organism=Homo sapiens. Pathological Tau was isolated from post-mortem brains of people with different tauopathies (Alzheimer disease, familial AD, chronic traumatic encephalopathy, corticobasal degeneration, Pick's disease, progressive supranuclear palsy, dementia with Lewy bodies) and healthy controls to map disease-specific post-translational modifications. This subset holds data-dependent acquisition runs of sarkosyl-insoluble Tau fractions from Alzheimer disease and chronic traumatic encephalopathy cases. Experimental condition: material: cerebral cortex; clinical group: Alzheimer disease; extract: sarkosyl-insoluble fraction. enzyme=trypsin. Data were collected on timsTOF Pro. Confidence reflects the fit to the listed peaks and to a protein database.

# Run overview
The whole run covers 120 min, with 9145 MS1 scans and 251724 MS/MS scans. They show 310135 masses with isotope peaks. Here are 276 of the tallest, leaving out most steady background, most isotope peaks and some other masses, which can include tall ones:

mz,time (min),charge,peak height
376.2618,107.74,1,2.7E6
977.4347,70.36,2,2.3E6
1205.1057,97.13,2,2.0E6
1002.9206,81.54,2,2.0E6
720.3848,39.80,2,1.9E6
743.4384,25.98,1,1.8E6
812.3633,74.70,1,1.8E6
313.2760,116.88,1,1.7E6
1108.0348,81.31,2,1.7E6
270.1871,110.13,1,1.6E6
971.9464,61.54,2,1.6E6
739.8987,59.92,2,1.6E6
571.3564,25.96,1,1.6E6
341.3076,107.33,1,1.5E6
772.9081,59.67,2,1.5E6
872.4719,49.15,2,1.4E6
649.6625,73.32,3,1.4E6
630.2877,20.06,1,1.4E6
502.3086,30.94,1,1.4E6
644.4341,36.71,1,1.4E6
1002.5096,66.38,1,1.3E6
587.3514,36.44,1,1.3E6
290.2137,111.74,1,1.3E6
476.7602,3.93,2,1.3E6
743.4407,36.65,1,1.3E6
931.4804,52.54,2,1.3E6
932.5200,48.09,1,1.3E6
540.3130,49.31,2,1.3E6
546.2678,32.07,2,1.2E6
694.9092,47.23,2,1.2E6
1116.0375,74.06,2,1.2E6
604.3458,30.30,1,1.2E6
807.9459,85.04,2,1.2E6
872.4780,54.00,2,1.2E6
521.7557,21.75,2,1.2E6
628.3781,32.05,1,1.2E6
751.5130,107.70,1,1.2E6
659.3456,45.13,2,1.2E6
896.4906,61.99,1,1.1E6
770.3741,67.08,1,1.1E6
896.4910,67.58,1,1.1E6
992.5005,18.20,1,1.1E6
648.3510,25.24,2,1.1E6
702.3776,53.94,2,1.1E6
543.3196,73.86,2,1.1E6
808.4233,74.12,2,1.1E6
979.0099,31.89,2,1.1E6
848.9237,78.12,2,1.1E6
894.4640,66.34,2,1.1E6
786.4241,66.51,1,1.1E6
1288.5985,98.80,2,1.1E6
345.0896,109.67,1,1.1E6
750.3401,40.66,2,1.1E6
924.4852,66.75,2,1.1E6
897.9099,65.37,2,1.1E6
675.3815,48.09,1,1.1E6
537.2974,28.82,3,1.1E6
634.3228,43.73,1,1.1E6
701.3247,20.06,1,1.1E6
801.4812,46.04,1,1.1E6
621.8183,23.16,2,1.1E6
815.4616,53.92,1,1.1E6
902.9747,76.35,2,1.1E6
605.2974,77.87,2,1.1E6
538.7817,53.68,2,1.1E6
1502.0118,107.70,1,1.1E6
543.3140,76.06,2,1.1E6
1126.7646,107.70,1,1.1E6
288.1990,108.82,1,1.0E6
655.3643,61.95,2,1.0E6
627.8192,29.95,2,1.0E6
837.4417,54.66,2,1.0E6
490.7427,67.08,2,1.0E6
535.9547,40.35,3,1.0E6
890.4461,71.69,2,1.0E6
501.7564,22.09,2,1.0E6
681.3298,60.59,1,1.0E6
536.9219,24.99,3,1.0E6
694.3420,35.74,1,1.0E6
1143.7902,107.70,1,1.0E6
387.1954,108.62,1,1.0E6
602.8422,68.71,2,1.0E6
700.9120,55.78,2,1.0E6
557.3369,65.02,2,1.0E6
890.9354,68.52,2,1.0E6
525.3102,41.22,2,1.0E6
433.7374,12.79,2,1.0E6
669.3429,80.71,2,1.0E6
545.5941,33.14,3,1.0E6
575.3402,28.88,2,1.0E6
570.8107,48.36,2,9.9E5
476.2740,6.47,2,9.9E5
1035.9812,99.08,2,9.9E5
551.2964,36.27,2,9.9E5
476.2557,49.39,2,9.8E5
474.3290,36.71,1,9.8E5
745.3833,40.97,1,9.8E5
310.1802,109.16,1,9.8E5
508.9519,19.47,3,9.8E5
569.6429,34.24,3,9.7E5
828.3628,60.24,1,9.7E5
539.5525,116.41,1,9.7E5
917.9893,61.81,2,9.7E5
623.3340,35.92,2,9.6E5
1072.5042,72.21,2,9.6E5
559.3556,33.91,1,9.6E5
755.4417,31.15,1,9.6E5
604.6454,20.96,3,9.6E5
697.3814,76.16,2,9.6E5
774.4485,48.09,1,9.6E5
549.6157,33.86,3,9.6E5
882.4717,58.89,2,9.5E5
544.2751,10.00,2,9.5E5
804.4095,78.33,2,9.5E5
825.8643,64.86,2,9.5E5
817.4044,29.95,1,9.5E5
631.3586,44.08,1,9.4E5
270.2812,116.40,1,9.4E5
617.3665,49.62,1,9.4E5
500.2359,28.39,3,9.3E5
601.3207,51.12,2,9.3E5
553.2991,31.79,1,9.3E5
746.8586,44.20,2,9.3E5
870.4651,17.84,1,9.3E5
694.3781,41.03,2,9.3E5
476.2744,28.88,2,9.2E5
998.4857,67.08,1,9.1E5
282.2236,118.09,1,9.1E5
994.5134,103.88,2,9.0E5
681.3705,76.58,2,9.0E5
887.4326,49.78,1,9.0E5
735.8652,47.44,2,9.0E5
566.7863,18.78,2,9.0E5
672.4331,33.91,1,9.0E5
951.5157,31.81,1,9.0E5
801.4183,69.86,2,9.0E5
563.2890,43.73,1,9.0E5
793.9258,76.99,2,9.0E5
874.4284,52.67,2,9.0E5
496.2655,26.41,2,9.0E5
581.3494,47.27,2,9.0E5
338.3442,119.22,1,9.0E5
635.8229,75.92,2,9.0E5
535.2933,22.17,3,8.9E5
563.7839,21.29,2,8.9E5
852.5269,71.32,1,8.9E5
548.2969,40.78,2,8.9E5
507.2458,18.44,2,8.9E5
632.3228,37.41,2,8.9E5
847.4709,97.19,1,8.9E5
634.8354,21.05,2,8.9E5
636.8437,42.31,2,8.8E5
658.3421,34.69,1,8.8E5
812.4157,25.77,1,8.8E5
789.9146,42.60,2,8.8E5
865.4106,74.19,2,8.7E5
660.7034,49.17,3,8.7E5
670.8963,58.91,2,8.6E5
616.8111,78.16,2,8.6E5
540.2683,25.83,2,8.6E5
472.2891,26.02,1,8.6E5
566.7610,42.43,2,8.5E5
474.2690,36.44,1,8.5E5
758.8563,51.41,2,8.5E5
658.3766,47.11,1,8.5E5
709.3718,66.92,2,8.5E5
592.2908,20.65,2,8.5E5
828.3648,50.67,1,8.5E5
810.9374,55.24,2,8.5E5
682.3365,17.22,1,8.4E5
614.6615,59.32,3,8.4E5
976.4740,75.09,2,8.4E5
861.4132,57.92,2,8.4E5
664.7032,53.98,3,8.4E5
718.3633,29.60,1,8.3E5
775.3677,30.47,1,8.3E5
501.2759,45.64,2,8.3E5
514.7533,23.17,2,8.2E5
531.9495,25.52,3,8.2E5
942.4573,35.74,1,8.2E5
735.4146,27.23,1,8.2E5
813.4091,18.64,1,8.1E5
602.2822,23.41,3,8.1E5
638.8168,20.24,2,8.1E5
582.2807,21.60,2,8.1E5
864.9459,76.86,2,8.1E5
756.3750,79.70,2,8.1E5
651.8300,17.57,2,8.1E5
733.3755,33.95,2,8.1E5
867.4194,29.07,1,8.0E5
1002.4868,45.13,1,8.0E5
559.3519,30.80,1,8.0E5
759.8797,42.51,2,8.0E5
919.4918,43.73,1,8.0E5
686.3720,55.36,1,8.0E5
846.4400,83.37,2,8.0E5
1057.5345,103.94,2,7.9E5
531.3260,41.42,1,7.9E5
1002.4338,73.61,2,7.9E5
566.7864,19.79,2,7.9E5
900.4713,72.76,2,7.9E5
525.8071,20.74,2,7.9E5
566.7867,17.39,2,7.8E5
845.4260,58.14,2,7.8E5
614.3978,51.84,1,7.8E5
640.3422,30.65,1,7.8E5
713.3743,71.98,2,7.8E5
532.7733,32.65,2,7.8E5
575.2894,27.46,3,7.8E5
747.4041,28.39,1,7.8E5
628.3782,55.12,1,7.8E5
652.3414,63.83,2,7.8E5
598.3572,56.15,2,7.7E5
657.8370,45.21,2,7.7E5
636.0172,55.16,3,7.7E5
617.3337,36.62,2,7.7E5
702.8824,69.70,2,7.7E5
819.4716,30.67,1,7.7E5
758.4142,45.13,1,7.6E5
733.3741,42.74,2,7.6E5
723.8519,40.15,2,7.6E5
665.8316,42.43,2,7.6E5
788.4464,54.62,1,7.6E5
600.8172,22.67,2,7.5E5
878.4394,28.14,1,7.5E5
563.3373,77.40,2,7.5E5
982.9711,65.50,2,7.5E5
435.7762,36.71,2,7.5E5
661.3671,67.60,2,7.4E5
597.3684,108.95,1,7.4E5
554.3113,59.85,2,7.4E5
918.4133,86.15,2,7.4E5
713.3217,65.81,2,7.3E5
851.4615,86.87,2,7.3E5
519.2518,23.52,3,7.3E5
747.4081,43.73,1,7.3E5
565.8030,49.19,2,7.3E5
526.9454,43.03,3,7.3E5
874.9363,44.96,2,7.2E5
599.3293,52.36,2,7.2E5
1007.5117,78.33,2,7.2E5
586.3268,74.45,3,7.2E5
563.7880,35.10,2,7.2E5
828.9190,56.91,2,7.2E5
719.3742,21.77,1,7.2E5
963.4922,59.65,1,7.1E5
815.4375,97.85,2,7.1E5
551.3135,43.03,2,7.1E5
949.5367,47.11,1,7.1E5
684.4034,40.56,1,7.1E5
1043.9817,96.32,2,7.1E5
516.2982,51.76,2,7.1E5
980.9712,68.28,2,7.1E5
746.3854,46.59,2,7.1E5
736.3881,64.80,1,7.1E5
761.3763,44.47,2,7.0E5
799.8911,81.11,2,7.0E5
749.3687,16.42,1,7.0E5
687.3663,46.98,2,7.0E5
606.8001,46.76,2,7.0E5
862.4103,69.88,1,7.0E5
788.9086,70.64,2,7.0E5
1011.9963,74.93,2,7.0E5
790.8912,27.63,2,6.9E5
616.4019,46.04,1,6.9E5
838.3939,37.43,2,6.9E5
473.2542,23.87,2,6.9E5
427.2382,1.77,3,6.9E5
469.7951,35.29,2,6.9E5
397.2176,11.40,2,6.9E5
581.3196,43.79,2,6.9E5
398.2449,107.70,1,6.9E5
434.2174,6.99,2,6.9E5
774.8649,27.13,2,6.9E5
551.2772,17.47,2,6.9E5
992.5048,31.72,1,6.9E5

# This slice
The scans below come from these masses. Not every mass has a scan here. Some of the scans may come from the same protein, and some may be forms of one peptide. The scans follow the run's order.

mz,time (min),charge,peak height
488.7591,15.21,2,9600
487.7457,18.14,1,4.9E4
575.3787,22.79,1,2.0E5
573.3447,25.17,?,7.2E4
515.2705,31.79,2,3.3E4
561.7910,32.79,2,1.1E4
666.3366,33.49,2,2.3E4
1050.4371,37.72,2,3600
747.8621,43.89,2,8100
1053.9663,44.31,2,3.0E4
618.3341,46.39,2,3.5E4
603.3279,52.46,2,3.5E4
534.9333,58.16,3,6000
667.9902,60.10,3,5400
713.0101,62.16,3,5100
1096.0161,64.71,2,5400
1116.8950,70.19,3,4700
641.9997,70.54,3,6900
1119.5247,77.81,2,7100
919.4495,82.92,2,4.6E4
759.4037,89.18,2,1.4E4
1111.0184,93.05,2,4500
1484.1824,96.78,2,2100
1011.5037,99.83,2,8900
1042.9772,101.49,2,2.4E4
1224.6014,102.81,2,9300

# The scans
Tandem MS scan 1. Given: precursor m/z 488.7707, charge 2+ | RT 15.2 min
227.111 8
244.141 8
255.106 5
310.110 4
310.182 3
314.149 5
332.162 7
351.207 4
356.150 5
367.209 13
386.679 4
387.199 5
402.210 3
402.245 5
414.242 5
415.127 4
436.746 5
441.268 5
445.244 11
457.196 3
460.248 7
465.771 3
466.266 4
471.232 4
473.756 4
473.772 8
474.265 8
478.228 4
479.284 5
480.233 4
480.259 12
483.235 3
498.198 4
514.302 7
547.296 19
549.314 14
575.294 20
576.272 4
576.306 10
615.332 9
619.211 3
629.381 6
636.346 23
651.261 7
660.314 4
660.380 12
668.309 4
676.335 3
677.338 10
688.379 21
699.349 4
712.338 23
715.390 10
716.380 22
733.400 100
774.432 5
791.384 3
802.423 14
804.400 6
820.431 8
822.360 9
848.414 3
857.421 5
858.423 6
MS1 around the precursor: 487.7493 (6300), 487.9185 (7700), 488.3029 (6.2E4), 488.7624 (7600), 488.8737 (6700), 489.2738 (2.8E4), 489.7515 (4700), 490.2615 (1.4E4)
Rank 1: SRPSFINR
Assignment confidence: confident, 99%
From: Tumor protein p63-regulated gene 1-like protein (TPRG1L, Q5T0D9)
Explained peaks:
227.111,b2-NH3+
244.141,b2+
314.149,int PSF-H2O
332.162,int PSF
367.209,y6++
402.245,y3+
436.746,y7-NH3++
445.244,int PSFI
480.259,prec-NH3++
547.296,a5+
549.314,y4+
575.294,b5+
636.346,y5+
660.380,a6+
688.379,b6+
715.390,y6-H2O+
716.380,y6-NH3+
733.400,y6+
802.423,b7+

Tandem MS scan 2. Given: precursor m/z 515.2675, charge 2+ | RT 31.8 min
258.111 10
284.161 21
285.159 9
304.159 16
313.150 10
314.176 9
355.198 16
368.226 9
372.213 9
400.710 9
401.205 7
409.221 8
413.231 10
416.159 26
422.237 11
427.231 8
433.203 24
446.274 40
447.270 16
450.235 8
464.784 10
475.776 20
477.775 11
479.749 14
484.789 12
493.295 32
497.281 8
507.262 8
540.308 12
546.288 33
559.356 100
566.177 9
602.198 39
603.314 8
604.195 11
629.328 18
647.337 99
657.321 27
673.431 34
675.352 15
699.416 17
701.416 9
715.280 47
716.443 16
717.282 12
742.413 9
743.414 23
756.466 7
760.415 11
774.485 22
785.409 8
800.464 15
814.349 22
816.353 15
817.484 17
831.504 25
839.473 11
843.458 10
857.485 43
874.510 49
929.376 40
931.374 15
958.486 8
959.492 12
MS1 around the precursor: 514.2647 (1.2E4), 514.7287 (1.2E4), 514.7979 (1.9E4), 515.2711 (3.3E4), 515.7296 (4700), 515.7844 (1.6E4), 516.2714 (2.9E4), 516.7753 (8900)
Rank 1: ADT(-18.01)LTLEER
Assignment confidence: unlikely, 30%
From: Septin-9 (SEPTIN9, Q9UHD8), if the peptide is right
Explained peaks:
304.159,y2+
413.231,y7-H2O++
422.237,y7++
433.203,y3+
479.749,y8++
546.288,y4+
629.328,y5-H2O+
647.337,y5+
742.413,y6-H2O+
760.415,y6+
843.458,y7+
958.486,y8+

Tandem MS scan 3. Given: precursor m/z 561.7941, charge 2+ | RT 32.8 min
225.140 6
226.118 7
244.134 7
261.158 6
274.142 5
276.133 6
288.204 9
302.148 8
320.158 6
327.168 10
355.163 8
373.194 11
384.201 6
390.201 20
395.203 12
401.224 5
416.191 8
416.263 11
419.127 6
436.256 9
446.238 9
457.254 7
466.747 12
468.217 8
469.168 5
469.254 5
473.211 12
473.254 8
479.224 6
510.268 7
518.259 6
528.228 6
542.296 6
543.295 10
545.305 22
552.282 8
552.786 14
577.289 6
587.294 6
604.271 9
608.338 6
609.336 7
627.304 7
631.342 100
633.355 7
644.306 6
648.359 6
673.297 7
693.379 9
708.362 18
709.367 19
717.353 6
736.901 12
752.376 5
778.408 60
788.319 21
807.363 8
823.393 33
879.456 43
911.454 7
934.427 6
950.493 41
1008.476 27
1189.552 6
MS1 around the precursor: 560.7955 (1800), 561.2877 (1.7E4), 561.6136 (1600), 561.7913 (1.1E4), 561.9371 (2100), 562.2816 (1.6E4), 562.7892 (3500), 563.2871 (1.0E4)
Rank 1: ATATFAGIENK
Assignment confidence: confident, 99%
From: Electrogenic aspartate/glutamate antiporter SLC25A12, mitochondrial (SLC25A12, O75746)
Explained peaks:
226.118,b3-H2O+
244.134,b3+
261.158,y2+
274.142,int TAT
276.133,int FAG
327.168,b4-H2O+
390.201,y3+
466.747,y9-H2O++
542.296,y5-H2O+
552.786,prec-H2O++
631.342,y6+
778.408,y7+
879.456,y8+
950.493,y9+

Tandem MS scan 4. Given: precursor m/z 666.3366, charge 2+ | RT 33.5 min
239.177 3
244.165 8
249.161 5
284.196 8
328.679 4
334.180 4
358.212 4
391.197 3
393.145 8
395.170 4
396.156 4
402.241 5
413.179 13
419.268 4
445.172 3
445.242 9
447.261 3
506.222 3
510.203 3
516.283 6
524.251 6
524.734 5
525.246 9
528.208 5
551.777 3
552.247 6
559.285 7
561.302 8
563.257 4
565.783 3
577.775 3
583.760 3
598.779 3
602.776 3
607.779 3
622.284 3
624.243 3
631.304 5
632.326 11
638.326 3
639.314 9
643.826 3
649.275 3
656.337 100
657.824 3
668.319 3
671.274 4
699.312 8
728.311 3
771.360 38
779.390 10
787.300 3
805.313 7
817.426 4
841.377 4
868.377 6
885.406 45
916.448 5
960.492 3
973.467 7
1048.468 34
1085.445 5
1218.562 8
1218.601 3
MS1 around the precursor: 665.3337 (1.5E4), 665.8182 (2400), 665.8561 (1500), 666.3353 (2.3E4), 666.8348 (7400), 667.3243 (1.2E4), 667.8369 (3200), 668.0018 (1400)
Rank 1: LGLYNDPNSNPK
Assignment confidence: confident, 99%
From: Electrogenic aspartate/glutamate antiporter SLC25A12, mitochondrial (SLC25A12, O75746)
Explained peaks:
244.165,y2+
284.196,b3+
358.212,y3+
391.197,int LYN
413.179,int PNSN
419.268,a4+
445.242,y4+
447.261,b4+
506.222,int LYND
524.734,y9++
559.285,y5+
561.302,b5+
638.326,y6-H2O+
639.314,y6-NH3+
656.337,y6+
657.824,prec-NH3++
771.360,y7+
868.377,y8-NH3+
885.406,y8+
1048.468,y9+
1218.562,y11+

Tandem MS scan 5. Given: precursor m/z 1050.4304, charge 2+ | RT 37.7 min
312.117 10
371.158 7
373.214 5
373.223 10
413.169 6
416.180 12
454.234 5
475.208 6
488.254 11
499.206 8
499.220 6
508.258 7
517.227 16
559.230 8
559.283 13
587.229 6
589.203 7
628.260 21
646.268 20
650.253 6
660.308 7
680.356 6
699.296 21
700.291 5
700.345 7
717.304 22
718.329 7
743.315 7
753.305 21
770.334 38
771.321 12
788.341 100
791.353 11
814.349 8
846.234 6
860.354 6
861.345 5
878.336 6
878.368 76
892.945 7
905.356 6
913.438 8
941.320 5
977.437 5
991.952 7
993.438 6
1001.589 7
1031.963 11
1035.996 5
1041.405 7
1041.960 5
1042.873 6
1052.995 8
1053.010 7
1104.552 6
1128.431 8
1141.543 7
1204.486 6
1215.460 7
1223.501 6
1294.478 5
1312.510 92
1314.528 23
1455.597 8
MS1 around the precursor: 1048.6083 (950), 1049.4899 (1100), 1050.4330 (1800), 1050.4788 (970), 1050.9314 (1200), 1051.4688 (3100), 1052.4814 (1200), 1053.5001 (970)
Rank 1: SQEATEAAPSC(+47.98)VGDM(+15.99)ADTPR
Assignment confidence: probable, 90%
From: Septin-9 (SEPTIN9, Q9UHD8)
Explained peaks:
373.223,y3+
416.180,b4+
488.254,y4+
499.220,b5-H2O+
517.227,b5+
559.283,y5+
628.260,b6-H2O+
646.268,b6+
699.296,b7-H2O+
717.304,b7+
770.334,b8-H2O+
771.321,b8-NH3+
788.341,b8+
860.354,y8-H2O+
861.345,y8-NH3+
878.368,y8+
913.438,y9-CH4SO+
977.437,y9+
1128.431,y10+
1204.486,b12-H2O+
1215.460,y11+
1312.510,y12+

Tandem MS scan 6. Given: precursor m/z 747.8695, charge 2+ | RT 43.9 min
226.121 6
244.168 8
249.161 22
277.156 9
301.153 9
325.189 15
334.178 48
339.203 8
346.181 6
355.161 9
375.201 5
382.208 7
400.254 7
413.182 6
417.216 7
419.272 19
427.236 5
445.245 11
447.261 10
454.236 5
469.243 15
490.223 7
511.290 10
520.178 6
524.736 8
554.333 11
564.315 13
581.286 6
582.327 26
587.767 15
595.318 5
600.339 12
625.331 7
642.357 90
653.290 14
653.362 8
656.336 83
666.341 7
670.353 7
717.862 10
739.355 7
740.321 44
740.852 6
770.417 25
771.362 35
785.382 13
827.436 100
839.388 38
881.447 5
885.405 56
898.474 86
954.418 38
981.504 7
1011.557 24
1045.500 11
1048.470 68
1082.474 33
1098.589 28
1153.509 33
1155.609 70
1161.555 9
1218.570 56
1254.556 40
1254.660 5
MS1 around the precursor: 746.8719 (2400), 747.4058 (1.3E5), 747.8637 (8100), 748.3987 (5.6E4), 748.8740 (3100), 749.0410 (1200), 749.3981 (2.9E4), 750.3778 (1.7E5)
Relative to scan 4, this peptide measures about 163.07 Da heavier. Recurring here: that scan's y2+, y4+, y6+, y7+, y8+, y9+, y9++ and y11+. Shifted by that mass: scan 4's b3+ to 447.261 (b4+ here).
Rank 1: YLGLYNDPNSNPK
Assignment confidence: confident, 99%
From: Electrogenic aspartate/glutamate antiporter SLC25A12, mitochondrial (SLC25A12, O75746)
Explained peaks:
244.168,y2+
249.161,a2+
277.156,b2+
334.178,b3+
427.236,y4-H2O+
445.245,y4+
447.261,b4+
524.736,y9++
581.286,y10++
656.336,y6+
666.341,y12++
739.355,prec-NH3++
771.362,y7+
839.388,b7+
885.405,y8+
1048.470,y9+
1161.555,y10+
1218.570,y11+

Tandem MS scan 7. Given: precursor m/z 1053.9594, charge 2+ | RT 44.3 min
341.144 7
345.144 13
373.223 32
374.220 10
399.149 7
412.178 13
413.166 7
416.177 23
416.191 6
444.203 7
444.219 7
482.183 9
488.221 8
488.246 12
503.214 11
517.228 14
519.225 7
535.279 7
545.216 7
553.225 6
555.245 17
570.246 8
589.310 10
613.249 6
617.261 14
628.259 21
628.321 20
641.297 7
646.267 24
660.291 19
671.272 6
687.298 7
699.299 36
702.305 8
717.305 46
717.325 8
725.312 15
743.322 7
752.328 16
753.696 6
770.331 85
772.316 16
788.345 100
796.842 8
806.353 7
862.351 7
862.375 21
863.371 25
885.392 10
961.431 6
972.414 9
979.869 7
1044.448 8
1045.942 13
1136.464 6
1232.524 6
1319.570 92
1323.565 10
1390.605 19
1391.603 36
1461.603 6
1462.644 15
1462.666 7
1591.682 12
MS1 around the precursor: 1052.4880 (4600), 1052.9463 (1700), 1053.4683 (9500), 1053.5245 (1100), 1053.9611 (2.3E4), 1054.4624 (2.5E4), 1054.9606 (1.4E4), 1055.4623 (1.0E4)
Against scan 5, the neutral mass is about 7.06 Da heavier. Recurring here: scan 5's b4+, b5+, b6+, b7+, b8+, y3+ and y4+. Moved by the same mass: that scan's y12+ to 1319.570.
Rank 1: SQEATEAAPSC(+71.04)VGDMADTPR
Assignment confidence: confident, 99%
From: Septin-9 (SEPTIN9, Q9UHD8)
Explained peaks:
345.144,b3+
373.223,y3+
399.149,b4-NH3+
416.177,b4+
488.246,y4+
517.228,b5+
628.259,b6-H2O+
646.267,b6+
660.291,y12++
687.298,y13-NH3++
699.299,b7-H2O+
717.305,b7+
770.331,b8-H2O+
788.345,b8+
862.375,y8+
885.392,b9+
961.431,y9+
972.414,b10+
1319.570,y12+
1390.605,y13+

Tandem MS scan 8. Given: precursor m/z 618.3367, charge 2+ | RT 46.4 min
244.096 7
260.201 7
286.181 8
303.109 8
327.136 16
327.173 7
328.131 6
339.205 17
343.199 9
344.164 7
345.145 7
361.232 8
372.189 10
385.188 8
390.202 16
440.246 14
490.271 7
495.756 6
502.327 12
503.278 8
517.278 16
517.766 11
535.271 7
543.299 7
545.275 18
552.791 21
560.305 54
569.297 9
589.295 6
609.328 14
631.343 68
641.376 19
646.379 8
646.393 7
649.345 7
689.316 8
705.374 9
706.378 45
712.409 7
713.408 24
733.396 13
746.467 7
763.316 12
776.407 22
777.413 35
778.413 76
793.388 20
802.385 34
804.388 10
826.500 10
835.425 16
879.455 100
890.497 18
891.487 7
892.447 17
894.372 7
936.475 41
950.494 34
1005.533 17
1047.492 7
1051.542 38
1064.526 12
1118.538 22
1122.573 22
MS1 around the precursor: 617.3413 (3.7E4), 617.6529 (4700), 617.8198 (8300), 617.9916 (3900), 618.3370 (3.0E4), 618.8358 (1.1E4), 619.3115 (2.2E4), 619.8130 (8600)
Against scan 3, the neutral mass is about 113.09 Da heavier. The peaks in common include that scan's y3+, y6+, y7+, y8+ and y9+.
Rank 1: LATATFAGIENK
Assignment confidence: confident, 99%
From: Electrogenic aspartate/glutamate antiporter SLC25A12, mitochondrial (SLC25A12, O75746)
Explained peaks:
286.181,b3+
339.205,b4-H2O+
372.189,y3-H2O+
390.202,y3+
440.246,b5-H2O+
503.278,y4+
517.278,y10-H2O++
517.766,y10-NH3++
552.791,y11-H2O++
560.305,y5+
609.328,prec-H2O++
631.343,y6+
733.396,b8+
778.413,y7+
879.455,y8+
950.494,y9+
1051.542,y10+
1122.573,y11+

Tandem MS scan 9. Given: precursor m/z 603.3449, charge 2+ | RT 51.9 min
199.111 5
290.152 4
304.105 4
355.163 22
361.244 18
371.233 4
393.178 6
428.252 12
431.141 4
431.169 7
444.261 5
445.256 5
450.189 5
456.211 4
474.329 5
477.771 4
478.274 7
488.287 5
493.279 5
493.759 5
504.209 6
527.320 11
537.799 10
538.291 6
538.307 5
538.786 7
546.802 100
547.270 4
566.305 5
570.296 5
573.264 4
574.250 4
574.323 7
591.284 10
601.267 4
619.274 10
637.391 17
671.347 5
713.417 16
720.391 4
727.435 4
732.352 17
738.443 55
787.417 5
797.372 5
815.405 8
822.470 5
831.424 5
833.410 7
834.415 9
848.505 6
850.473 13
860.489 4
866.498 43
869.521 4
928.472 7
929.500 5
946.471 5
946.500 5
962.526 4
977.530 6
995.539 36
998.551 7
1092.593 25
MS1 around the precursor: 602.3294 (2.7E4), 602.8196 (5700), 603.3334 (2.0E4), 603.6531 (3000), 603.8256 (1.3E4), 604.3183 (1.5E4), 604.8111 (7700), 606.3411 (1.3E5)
Rank 1: IPEQTYITLK
Assignment confidence: confident, 99%
From: Centrosomal protein of 170 kDa (CEP170, Q5SW79)
Explained peaks:
355.163,int PEQ
361.244,y3+
393.178,int QTY
456.211,int PEQT
474.329,y4+
537.799,y9-H2O++
538.291,y9-NH3++
546.802,y9++
619.274,int PEQTY
637.391,y5+
732.352,b6+
738.443,y6+
866.498,y7+
928.472,b8-H2O+
977.530,y8-H2O+
995.539,y8+
1092.593,y9+

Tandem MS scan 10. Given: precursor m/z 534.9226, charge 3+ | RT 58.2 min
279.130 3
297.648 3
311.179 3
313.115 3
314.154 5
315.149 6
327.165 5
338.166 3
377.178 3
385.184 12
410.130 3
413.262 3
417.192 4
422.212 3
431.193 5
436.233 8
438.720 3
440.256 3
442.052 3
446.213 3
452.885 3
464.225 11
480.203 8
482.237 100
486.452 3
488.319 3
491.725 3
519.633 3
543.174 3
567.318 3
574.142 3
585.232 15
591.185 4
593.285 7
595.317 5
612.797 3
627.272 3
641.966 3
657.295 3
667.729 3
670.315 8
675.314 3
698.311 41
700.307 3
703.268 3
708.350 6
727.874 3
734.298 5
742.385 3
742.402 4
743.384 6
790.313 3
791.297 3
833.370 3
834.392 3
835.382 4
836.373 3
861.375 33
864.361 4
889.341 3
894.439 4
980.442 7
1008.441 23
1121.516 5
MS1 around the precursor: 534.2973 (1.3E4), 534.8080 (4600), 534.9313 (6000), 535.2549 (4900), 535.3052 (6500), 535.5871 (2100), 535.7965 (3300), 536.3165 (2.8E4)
Rank 1: VHC(+71.04)C(+71.04)LYFIPATGH
Assignment confidence: confident, 99%
From: Septin-9 (SEPTIN9, Q9UHD8)
Explained peaks:
327.165,int PATG
385.184,y4+
431.193,b6++
464.225,y5-H2O+
482.237,y5+
585.232,b4+
595.317,y6+
670.315,a5+
698.311,b5+
742.385,y7+
861.375,b6+
980.442,a7+
1008.441,b7+
1121.516,b8+

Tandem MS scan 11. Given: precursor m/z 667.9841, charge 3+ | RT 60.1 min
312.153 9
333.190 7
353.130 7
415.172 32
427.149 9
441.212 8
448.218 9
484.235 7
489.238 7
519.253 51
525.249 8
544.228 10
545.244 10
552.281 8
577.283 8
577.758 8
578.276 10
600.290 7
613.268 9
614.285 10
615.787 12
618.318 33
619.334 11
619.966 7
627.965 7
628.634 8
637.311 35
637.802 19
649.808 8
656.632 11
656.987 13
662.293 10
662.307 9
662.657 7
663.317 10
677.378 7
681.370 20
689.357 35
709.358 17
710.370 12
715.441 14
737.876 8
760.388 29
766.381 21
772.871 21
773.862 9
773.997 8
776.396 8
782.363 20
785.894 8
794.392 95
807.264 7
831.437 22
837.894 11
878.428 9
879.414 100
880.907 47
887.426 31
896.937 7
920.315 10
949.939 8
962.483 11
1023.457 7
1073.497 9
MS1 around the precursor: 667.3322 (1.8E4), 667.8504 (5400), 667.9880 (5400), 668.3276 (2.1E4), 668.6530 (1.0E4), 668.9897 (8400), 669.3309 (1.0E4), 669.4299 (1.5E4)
Rank 1: NNWGGSLSLGHPFGATGC(+71.04)R
Assignment confidence: probable, 90%
From: Trifunctional enzyme subunit beta, mitochondrial (HADHB, P55084)
Explained peaks:
415.172,b3+
578.276,y5+
637.311,y12++
662.307,prec-NH3+++
782.363,y7+
794.392,y16++
878.428,y17-H2O++
879.414,y8+
887.426,y17++
1073.497,y10+

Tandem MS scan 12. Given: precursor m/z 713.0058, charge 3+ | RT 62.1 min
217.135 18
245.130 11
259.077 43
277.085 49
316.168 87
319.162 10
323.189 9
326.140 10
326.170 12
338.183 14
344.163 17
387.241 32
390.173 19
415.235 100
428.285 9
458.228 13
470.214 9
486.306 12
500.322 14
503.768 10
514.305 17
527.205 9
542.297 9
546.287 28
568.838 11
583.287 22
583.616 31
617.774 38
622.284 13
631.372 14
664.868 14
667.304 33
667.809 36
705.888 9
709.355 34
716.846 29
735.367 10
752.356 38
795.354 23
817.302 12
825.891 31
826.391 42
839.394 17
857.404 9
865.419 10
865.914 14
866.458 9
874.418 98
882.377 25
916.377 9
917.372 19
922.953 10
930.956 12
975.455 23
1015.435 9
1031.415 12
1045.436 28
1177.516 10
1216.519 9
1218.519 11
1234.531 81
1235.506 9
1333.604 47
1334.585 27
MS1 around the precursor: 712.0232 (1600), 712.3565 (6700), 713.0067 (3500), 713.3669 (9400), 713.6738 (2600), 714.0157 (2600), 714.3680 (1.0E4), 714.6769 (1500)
Rank 1: EM(+15.99)IPFAVVGSDHEYQVN(+0.98)GK
Assignment confidence: probable, 95%
From: Septin-9 (SEPTIN9, Q9UHD8)
Explained peaks:
217.135,int PF-CO
245.130,int PF
259.077,b2-H2O+
277.085,b2+
316.168,int PFA
319.162,y3+
326.170,b3-CH4SO+
390.173,b3+
415.235,int PFAV
514.305,int PFAVV
546.287,y5+
617.774,y11++
667.304,y12++
667.809,y12++ isotope
709.355,y6+
716.846,y13++
752.356,y14++
825.891,y15++
826.391,y15++ isotope
865.419,y16-H2O++
865.914,y16-NH3++
874.418,y16++
930.956,y17++
975.455,y8+
1177.516,y10+
1216.519,y11-H2O+
1234.531,y11+
1333.604,y12+

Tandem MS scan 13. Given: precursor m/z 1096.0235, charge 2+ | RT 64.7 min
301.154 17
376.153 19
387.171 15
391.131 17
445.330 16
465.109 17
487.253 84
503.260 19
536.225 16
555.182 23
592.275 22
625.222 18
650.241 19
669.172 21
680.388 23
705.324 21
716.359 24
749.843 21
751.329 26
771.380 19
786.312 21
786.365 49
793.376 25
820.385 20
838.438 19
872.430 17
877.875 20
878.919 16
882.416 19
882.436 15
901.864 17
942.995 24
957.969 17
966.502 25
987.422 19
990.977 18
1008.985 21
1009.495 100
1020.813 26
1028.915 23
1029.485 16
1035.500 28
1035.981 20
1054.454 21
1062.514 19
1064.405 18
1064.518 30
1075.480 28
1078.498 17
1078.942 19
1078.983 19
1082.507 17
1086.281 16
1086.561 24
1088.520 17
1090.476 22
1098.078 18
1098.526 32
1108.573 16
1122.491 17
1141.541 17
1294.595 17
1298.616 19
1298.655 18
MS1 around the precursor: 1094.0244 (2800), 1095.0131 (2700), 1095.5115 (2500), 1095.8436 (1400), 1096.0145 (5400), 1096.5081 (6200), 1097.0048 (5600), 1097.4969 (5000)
Rank 1: SSPGTQDLLGIQTGMM(+15.99)APENK
Assignment confidence: likely, 75%
Other possibilities: SSPGTQDLLGIQTGM(+15.99)MAPENK - unlikely, 10%
Too few site-determining ions to place the modification firmly.
From: Centrosomal protein of 170 kDa (CEP170, Q5SW79)
Explained peaks for the first candidate:
487.253,y4+
705.324,y6+
786.365,b8+
872.430,y16-H2O++
882.416,b9-NH3+
1008.985,y19++
1122.491,y10+
1298.655,b13+

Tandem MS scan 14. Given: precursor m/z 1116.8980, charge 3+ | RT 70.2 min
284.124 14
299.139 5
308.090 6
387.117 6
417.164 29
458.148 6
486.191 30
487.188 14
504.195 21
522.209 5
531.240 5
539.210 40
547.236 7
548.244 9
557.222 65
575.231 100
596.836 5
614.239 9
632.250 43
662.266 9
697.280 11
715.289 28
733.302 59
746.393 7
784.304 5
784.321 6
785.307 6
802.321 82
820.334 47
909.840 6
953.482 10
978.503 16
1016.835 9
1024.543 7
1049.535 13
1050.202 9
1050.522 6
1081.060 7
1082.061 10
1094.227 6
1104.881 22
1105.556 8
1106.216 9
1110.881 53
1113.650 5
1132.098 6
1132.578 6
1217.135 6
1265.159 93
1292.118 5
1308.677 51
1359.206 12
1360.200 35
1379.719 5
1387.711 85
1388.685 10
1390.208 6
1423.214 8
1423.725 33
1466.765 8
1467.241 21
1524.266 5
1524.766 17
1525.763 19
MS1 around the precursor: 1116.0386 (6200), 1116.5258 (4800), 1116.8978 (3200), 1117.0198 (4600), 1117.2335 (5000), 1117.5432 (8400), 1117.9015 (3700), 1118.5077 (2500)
Rank 1: DSVDSAGTSPTAVLAAGEEVGAGGGPGGGRPGAGTPLR
Assignment confidence: probable, 90%
From: Tumor protein p63-regulated gene 1-like protein (TPRG1L, Q5T0D9)
Explained peaks:
284.124,b3-H2O+
417.164,b4+
486.191,b5-H2O+
504.195,b5+
547.236,a6+
557.222,b6-H2O+
575.231,b6+
596.836,y13++
614.239,b7-H2O+
632.250,b7+
715.289,b8-H2O+
733.302,b8+
746.393,y18++
802.321,b9-H2O+
820.334,b9+
953.482,y22++
1049.535,y36+++
1081.060,y25++
1110.881,prec-H2O+++
1265.159,y29++
1308.677,y30++
1359.206,y31++
1387.711,y32++
1423.214,y33++
1466.765,y34++
1524.266,y35++
1524.766,y35++ isotope

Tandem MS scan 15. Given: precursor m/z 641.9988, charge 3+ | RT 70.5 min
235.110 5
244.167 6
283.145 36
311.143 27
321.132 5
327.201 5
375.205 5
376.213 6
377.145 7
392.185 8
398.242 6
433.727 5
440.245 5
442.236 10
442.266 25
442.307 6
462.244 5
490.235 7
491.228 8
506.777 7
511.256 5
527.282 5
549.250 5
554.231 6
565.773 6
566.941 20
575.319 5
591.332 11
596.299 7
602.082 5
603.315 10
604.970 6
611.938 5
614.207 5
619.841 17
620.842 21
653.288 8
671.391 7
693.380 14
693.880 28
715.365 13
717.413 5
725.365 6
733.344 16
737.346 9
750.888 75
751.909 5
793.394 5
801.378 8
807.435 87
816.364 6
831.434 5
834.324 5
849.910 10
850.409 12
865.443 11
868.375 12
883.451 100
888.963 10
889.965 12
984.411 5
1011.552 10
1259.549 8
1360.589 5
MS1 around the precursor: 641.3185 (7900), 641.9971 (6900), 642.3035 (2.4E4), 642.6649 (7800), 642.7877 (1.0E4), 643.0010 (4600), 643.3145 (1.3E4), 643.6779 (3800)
Rank 1: FYIDFGGLKPAGSEPTPK
Assignment confidence: confident, 99%
From: Electrogenic aspartate/glutamate antiporter SLC25A12, mitochondrial (SLC25A12, O75746)
Explained peaks:
244.167,y2+
283.145,a2+
311.143,b2+
327.201,y3-H2O+
375.205,int FGGL
377.145,int DFGG
392.185,int YID
442.236,y9++
442.266,y4+
591.332,y12++
619.841,y13++
693.380,y14++
715.365,y7+
733.344,b14-NH3++
750.888,y15++
807.435,y16++
865.443,y9-H2O+
883.451,y9+
888.963,y17++
1011.552,y10+

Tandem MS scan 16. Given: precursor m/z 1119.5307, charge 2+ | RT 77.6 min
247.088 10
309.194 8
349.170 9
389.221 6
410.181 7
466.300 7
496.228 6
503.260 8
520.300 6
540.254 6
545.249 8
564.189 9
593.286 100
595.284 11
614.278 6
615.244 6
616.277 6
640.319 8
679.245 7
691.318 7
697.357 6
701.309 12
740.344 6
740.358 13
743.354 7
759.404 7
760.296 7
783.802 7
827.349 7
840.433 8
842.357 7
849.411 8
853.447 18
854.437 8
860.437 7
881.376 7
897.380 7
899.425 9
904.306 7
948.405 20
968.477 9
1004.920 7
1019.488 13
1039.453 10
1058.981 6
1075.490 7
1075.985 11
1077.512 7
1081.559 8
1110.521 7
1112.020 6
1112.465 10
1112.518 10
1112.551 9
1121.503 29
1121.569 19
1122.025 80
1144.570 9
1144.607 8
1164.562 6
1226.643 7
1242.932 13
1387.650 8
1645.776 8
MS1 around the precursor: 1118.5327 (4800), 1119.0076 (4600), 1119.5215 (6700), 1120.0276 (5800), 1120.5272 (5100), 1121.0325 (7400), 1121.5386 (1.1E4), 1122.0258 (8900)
Rank 1: QVEEQSAAANEEVLFPFC(+71.04)R
Assignment confidence: probable, 90%
From: Centrosomal protein of 170 kDa (CEP170, Q5SW79)
Explained peaks:
349.170,y2+
496.228,y3+
593.286,y4+
614.278,b5+
701.309,b6+
740.358,y5+
853.447,y6+
897.380,b9-NH3+
1081.559,y8+
1110.521,prec-H2O++
1645.776,b15+

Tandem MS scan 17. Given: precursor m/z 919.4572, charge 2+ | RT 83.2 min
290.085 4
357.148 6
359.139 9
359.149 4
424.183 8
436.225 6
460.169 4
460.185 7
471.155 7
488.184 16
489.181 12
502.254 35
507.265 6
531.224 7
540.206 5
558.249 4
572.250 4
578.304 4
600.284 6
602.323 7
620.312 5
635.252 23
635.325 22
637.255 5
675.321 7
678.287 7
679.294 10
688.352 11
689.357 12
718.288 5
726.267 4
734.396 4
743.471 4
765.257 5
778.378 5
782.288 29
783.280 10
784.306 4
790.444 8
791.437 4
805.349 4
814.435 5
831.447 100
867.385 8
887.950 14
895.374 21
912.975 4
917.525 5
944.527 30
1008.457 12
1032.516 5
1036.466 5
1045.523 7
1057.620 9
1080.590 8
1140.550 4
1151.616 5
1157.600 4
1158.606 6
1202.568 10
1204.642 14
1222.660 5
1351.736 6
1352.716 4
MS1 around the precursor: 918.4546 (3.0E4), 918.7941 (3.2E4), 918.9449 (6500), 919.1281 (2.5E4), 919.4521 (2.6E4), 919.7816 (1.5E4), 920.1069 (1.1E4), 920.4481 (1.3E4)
Rank 1: DC(+71.04)LQFIDQLSVPEEK isolated at M+3
Assignment confidence: possible, 45%
From: TBC1 domain family member 23 (TBC1D23, Q9NUY8), if the peptide is right
Explained peaks:
290.085,b2+
502.254,y4+
531.224,b4+
678.287,b5+
679.294,b5+ isotope
688.352,y6+
689.357,y6+ isotope
1157.600,y10+
1158.606,y10+ isotope

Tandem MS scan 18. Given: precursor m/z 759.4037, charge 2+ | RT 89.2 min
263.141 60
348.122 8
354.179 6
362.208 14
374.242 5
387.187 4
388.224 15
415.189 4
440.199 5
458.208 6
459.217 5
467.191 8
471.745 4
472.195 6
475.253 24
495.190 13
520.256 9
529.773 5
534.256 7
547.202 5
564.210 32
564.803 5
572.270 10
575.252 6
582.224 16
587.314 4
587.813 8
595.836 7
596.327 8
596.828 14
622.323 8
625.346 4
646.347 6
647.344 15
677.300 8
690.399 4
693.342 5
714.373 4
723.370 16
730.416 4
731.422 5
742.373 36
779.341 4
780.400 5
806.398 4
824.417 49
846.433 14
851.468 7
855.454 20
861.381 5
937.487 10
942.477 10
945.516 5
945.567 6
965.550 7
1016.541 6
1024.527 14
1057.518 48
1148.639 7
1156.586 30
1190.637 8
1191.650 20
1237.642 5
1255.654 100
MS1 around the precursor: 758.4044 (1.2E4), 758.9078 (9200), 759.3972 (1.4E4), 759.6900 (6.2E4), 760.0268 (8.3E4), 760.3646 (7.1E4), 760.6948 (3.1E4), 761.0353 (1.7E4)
Rank 1: KAQDEGLLSDVVPF
Assignment confidence: confident, 99%
From: Trifunctional enzyme subunit beta, mitochondrial (HADHB, P55084)
Explained peaks:
263.141,y2+
362.208,y3+
471.745,b9++
520.256,b10-H2O++
572.270,b5+
742.373,b7+
855.454,b8+
942.477,b9+
1057.518,b10+
1156.586,b11+
1237.642,b12-H2O+
1255.654,b12+

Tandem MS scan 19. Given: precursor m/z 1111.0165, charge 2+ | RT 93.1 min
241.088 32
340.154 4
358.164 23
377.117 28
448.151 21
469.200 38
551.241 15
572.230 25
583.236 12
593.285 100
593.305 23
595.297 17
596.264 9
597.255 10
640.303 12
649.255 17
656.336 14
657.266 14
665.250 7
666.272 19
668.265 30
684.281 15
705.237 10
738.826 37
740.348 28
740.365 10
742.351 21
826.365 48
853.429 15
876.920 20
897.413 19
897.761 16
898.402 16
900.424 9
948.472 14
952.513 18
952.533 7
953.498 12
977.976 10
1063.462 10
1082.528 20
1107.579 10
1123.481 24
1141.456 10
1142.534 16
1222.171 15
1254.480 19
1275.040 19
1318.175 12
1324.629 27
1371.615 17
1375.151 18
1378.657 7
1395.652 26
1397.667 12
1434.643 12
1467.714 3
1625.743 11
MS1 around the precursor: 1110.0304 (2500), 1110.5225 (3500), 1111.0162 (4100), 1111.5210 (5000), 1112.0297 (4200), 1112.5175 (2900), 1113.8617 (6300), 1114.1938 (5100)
Relative to scan 16, the neutral mass is about 17.03 Da lighter. Recurring here: that scan's y4+, y5+ and y6+. Shifted by that mass: scan 16's b5+ to 597.255, b6+ to 684.281.
Rank 1: (-17.03)-QVEEQSAAANEEVLFPFC(+71.04)R
Assignment confidence: confident, 99%
From: Centrosomal protein of 170 kDa (CEP170, Q5SW79)
Explained peaks:
340.154,b3+
469.200,b4+
593.285,y4+
597.255,b5+
666.272,b6-H2O+
684.281,b6+
740.348,y5+
826.365,b8+
853.429,y6+
876.920,y15++
952.513,y7+
1324.629,y10+
1378.657,y11-NH3+
1395.652,y11+

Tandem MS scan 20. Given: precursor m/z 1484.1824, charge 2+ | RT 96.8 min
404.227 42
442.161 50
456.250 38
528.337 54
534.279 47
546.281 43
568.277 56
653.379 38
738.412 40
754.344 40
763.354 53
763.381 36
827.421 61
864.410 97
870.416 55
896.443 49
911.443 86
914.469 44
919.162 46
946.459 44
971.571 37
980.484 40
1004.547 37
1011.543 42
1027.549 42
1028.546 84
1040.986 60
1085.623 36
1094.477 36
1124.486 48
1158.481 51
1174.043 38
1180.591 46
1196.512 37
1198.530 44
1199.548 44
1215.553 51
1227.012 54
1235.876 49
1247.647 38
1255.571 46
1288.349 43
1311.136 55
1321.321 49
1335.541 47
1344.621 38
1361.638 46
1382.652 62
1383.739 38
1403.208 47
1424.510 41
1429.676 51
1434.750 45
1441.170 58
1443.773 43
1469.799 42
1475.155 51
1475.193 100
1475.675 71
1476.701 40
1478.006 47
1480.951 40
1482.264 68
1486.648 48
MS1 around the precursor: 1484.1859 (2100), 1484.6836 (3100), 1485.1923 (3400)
Rank 1: ETLNQLQSLQNSLEC(+71.04)AMETTEEQTR
Assignment confidence: probable, 90%
From: N-terminal EF-hand calcium-binding protein 1 (NECAB1, Q8N987)
Explained peaks:
404.227,y3+
568.277,b5-H2O+
763.354,y6+
827.421,b7+
864.410,y7+
896.443,b8-H2O+
914.469,b8+
1027.549,b9+
1124.486,y9+
1255.571,y21++
1475.193,prec-H2O++
1475.675,prec-NH3++

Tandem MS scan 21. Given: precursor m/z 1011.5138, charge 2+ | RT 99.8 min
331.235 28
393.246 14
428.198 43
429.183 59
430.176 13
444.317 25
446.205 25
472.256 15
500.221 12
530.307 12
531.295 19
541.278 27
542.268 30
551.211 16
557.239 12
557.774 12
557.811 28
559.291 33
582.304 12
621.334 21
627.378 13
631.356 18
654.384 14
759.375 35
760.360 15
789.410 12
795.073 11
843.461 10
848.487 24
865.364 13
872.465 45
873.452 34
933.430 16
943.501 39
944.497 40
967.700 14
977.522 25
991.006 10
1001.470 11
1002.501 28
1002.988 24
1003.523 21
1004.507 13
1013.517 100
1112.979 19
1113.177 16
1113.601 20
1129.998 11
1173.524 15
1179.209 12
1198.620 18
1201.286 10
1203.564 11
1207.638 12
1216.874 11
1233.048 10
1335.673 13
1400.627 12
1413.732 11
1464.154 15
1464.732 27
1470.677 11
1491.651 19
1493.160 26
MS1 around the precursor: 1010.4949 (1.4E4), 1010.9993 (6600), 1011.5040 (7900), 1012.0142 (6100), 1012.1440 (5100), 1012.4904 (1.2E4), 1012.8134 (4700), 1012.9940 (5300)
Rank 1: QMSVIEEDLEEFQLALK
Assignment confidence: probable, 90%
From: N-terminal EF-hand calcium-binding protein 1 (NECAB1, Q8N987)
Explained peaks:
331.235,y3+
428.198,b4-H2O+
429.183,b4-NH3+
444.317,y4+
446.205,b4+
531.295,a5+
541.278,b5-H2O+
542.268,b5-NH3+
559.291,b5+
848.487,y7+
873.452,y15-NH3++
977.522,y8+
1002.501,prec-H2O++
1002.988,prec-NH3++

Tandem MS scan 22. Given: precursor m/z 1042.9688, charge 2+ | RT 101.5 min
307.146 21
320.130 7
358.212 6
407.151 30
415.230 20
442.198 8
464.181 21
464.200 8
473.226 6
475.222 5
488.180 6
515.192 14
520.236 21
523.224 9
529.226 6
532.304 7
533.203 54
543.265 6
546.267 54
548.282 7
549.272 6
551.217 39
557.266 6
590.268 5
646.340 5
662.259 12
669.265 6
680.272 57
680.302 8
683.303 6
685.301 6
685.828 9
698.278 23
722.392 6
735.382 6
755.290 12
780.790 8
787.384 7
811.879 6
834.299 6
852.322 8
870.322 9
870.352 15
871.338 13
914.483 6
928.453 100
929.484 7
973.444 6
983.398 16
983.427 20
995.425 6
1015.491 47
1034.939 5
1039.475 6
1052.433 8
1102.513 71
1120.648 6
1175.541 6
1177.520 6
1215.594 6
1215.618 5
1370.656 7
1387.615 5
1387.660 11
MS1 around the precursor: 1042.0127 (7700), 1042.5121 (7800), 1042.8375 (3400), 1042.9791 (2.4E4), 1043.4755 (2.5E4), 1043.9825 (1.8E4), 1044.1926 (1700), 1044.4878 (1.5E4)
Rank 1: TPENFPC(+71.04)KNLDENYC(+71.04)R
Assignment confidence: possible, 60%
From: Plasminogen (PLG, P00747), if the peptide is right
Explained peaks:
442.198,b4+
870.352,y6+
983.427,y7+
1102.513,b9+
1215.594,b10+

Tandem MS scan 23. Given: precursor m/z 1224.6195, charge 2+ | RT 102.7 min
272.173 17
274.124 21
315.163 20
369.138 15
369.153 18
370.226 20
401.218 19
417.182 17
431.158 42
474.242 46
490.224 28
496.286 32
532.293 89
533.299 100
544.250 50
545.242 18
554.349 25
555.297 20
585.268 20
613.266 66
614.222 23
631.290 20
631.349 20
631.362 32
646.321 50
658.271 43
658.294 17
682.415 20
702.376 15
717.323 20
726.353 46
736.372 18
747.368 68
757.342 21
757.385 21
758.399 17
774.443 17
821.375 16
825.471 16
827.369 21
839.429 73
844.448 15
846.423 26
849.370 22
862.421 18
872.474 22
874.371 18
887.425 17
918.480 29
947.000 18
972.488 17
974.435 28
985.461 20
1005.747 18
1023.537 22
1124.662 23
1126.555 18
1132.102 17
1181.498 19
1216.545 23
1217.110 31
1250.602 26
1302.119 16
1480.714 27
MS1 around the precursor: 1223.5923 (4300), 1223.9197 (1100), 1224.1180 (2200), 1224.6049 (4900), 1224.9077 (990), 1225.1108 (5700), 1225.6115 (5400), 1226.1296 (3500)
Rank 1: SLC(+71.04)VVQGLVDIYIFSEDTTFK
Assignment confidence: probable, 90%
From: Inositol polyphosphate 1-phosphatase (INPP1, P49441)
Explained peaks:
474.242,b4+
496.286,y4+
555.297,b5-H2O+
758.399,b7+
827.369,y7+
974.435,y8+
1250.602,y10+

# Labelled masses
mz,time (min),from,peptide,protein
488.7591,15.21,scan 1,SRPSFINR,TPRG1L
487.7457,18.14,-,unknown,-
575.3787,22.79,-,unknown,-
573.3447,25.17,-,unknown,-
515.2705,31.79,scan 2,ADT(-18.01)LTLEER (only a guess),"SEPTIN9, if the peptide is right"
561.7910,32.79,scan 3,ATATFAGIENK,SLC25A12
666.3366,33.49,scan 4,LGLYNDPNSNPK,SLC25A12
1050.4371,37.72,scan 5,SQEATEAAPSC(+47.98)VGDM(+15.99)ADTPR,SEPTIN9
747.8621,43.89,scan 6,YLGLYNDPNSNPK,SLC25A12
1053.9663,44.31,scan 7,SQEATEAAPSC(+71.04)VGDMADTPR,SEPTIN9
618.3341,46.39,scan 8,LATATFAGIENK,SLC25A12
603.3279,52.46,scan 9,IPEQTYITLK,CEP170
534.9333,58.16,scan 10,VHC(+71.04)C(+71.04)LYFIPATGH,SEPTIN9
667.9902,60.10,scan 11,NNWGGSLSLGHPFGATGC(+71.04)R,HADHB
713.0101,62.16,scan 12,EM(+15.99)IPFAVVGSDHEYQVN(+0.98)GK,SEPTIN9
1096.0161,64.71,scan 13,SSPGTQDLLGIQTGMM(+15.99)APENK (site uncertain),CEP170
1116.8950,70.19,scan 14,DSVDSAGTSPTAVLAAGEEVGAGGGPGGGRPGAGTPLR,TPRG1L
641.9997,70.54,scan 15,FYIDFGGLKPAGSEPTPK,SLC25A12
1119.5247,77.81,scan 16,QVEEQSAAANEEVLFPFC(+71.04)R,CEP170
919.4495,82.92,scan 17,DC(+71.04)LQFIDQLSVPEEK isolated at M+3 (only a guess),"TBC1D23, if the peptide is right"
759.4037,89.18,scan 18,KAQDEGLLSDVVPF,HADHB
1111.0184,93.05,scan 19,(-17.03)-QVEEQSAAANEEVLFPFC(+71.04)R,CEP170
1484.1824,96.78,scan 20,ETLNQLQSLQNSLEC(+71.04)AMETTEEQTR,NECAB1
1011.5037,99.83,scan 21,QMSVIEEDLEEFQLALK,NECAB1
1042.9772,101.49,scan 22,TPENFPC(+71.04)KNLDENYC(+71.04)R (uncertain),"PLG, if the peptide is right"
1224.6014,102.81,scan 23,SLC(+71.04)VVQGLVDIYIFSEDTTFK,INPP1

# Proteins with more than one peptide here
- Scans 1 and 14: 2 peptides of Tumor protein p63-regulated gene 1-like protein (TPRG1L, Q5T0D9). These scans cover residues 6-43 and 171-178 of its 272 residues.
- Scans 3, 4, 6, 8 and 15: 5 peptides of Electrogenic aspartate/glutamate antiporter SLC25A12, mitochondrial (SLC25A12, O75746). These scans cover residues 43-55, 605-622 and 641-652 of its 678 residues.
- Scans 5, 7, 10 and 12: 3 peptides of Septin-9 (SEPTIN9, Q9UHD8). These scans cover residues 238-257, 408-420 and 493-511 of its 586 residues. Scan 2 may belong here too.
- Scans 9, 13, 16 and 19: 3 peptides of Centrosomal protein of 170 kDa (CEP170, Q5SW79). These scans cover residues 73-82, 218-236 and 312-332 of its 1584 residues.
- Scans 11 and 18: 2 peptides of Trifunctional enzyme subunit beta, mitochondrial (HADHB, P55084). These scans cover residues 254-267 and 418-436 of its 474 residues.
- Scans 20 and 21: 2 peptides of N-terminal EF-hand calcium-binding protein 1 (NECAB1, Q8N987). These scans cover residues 138-162 and 257-273 of its 351 residues.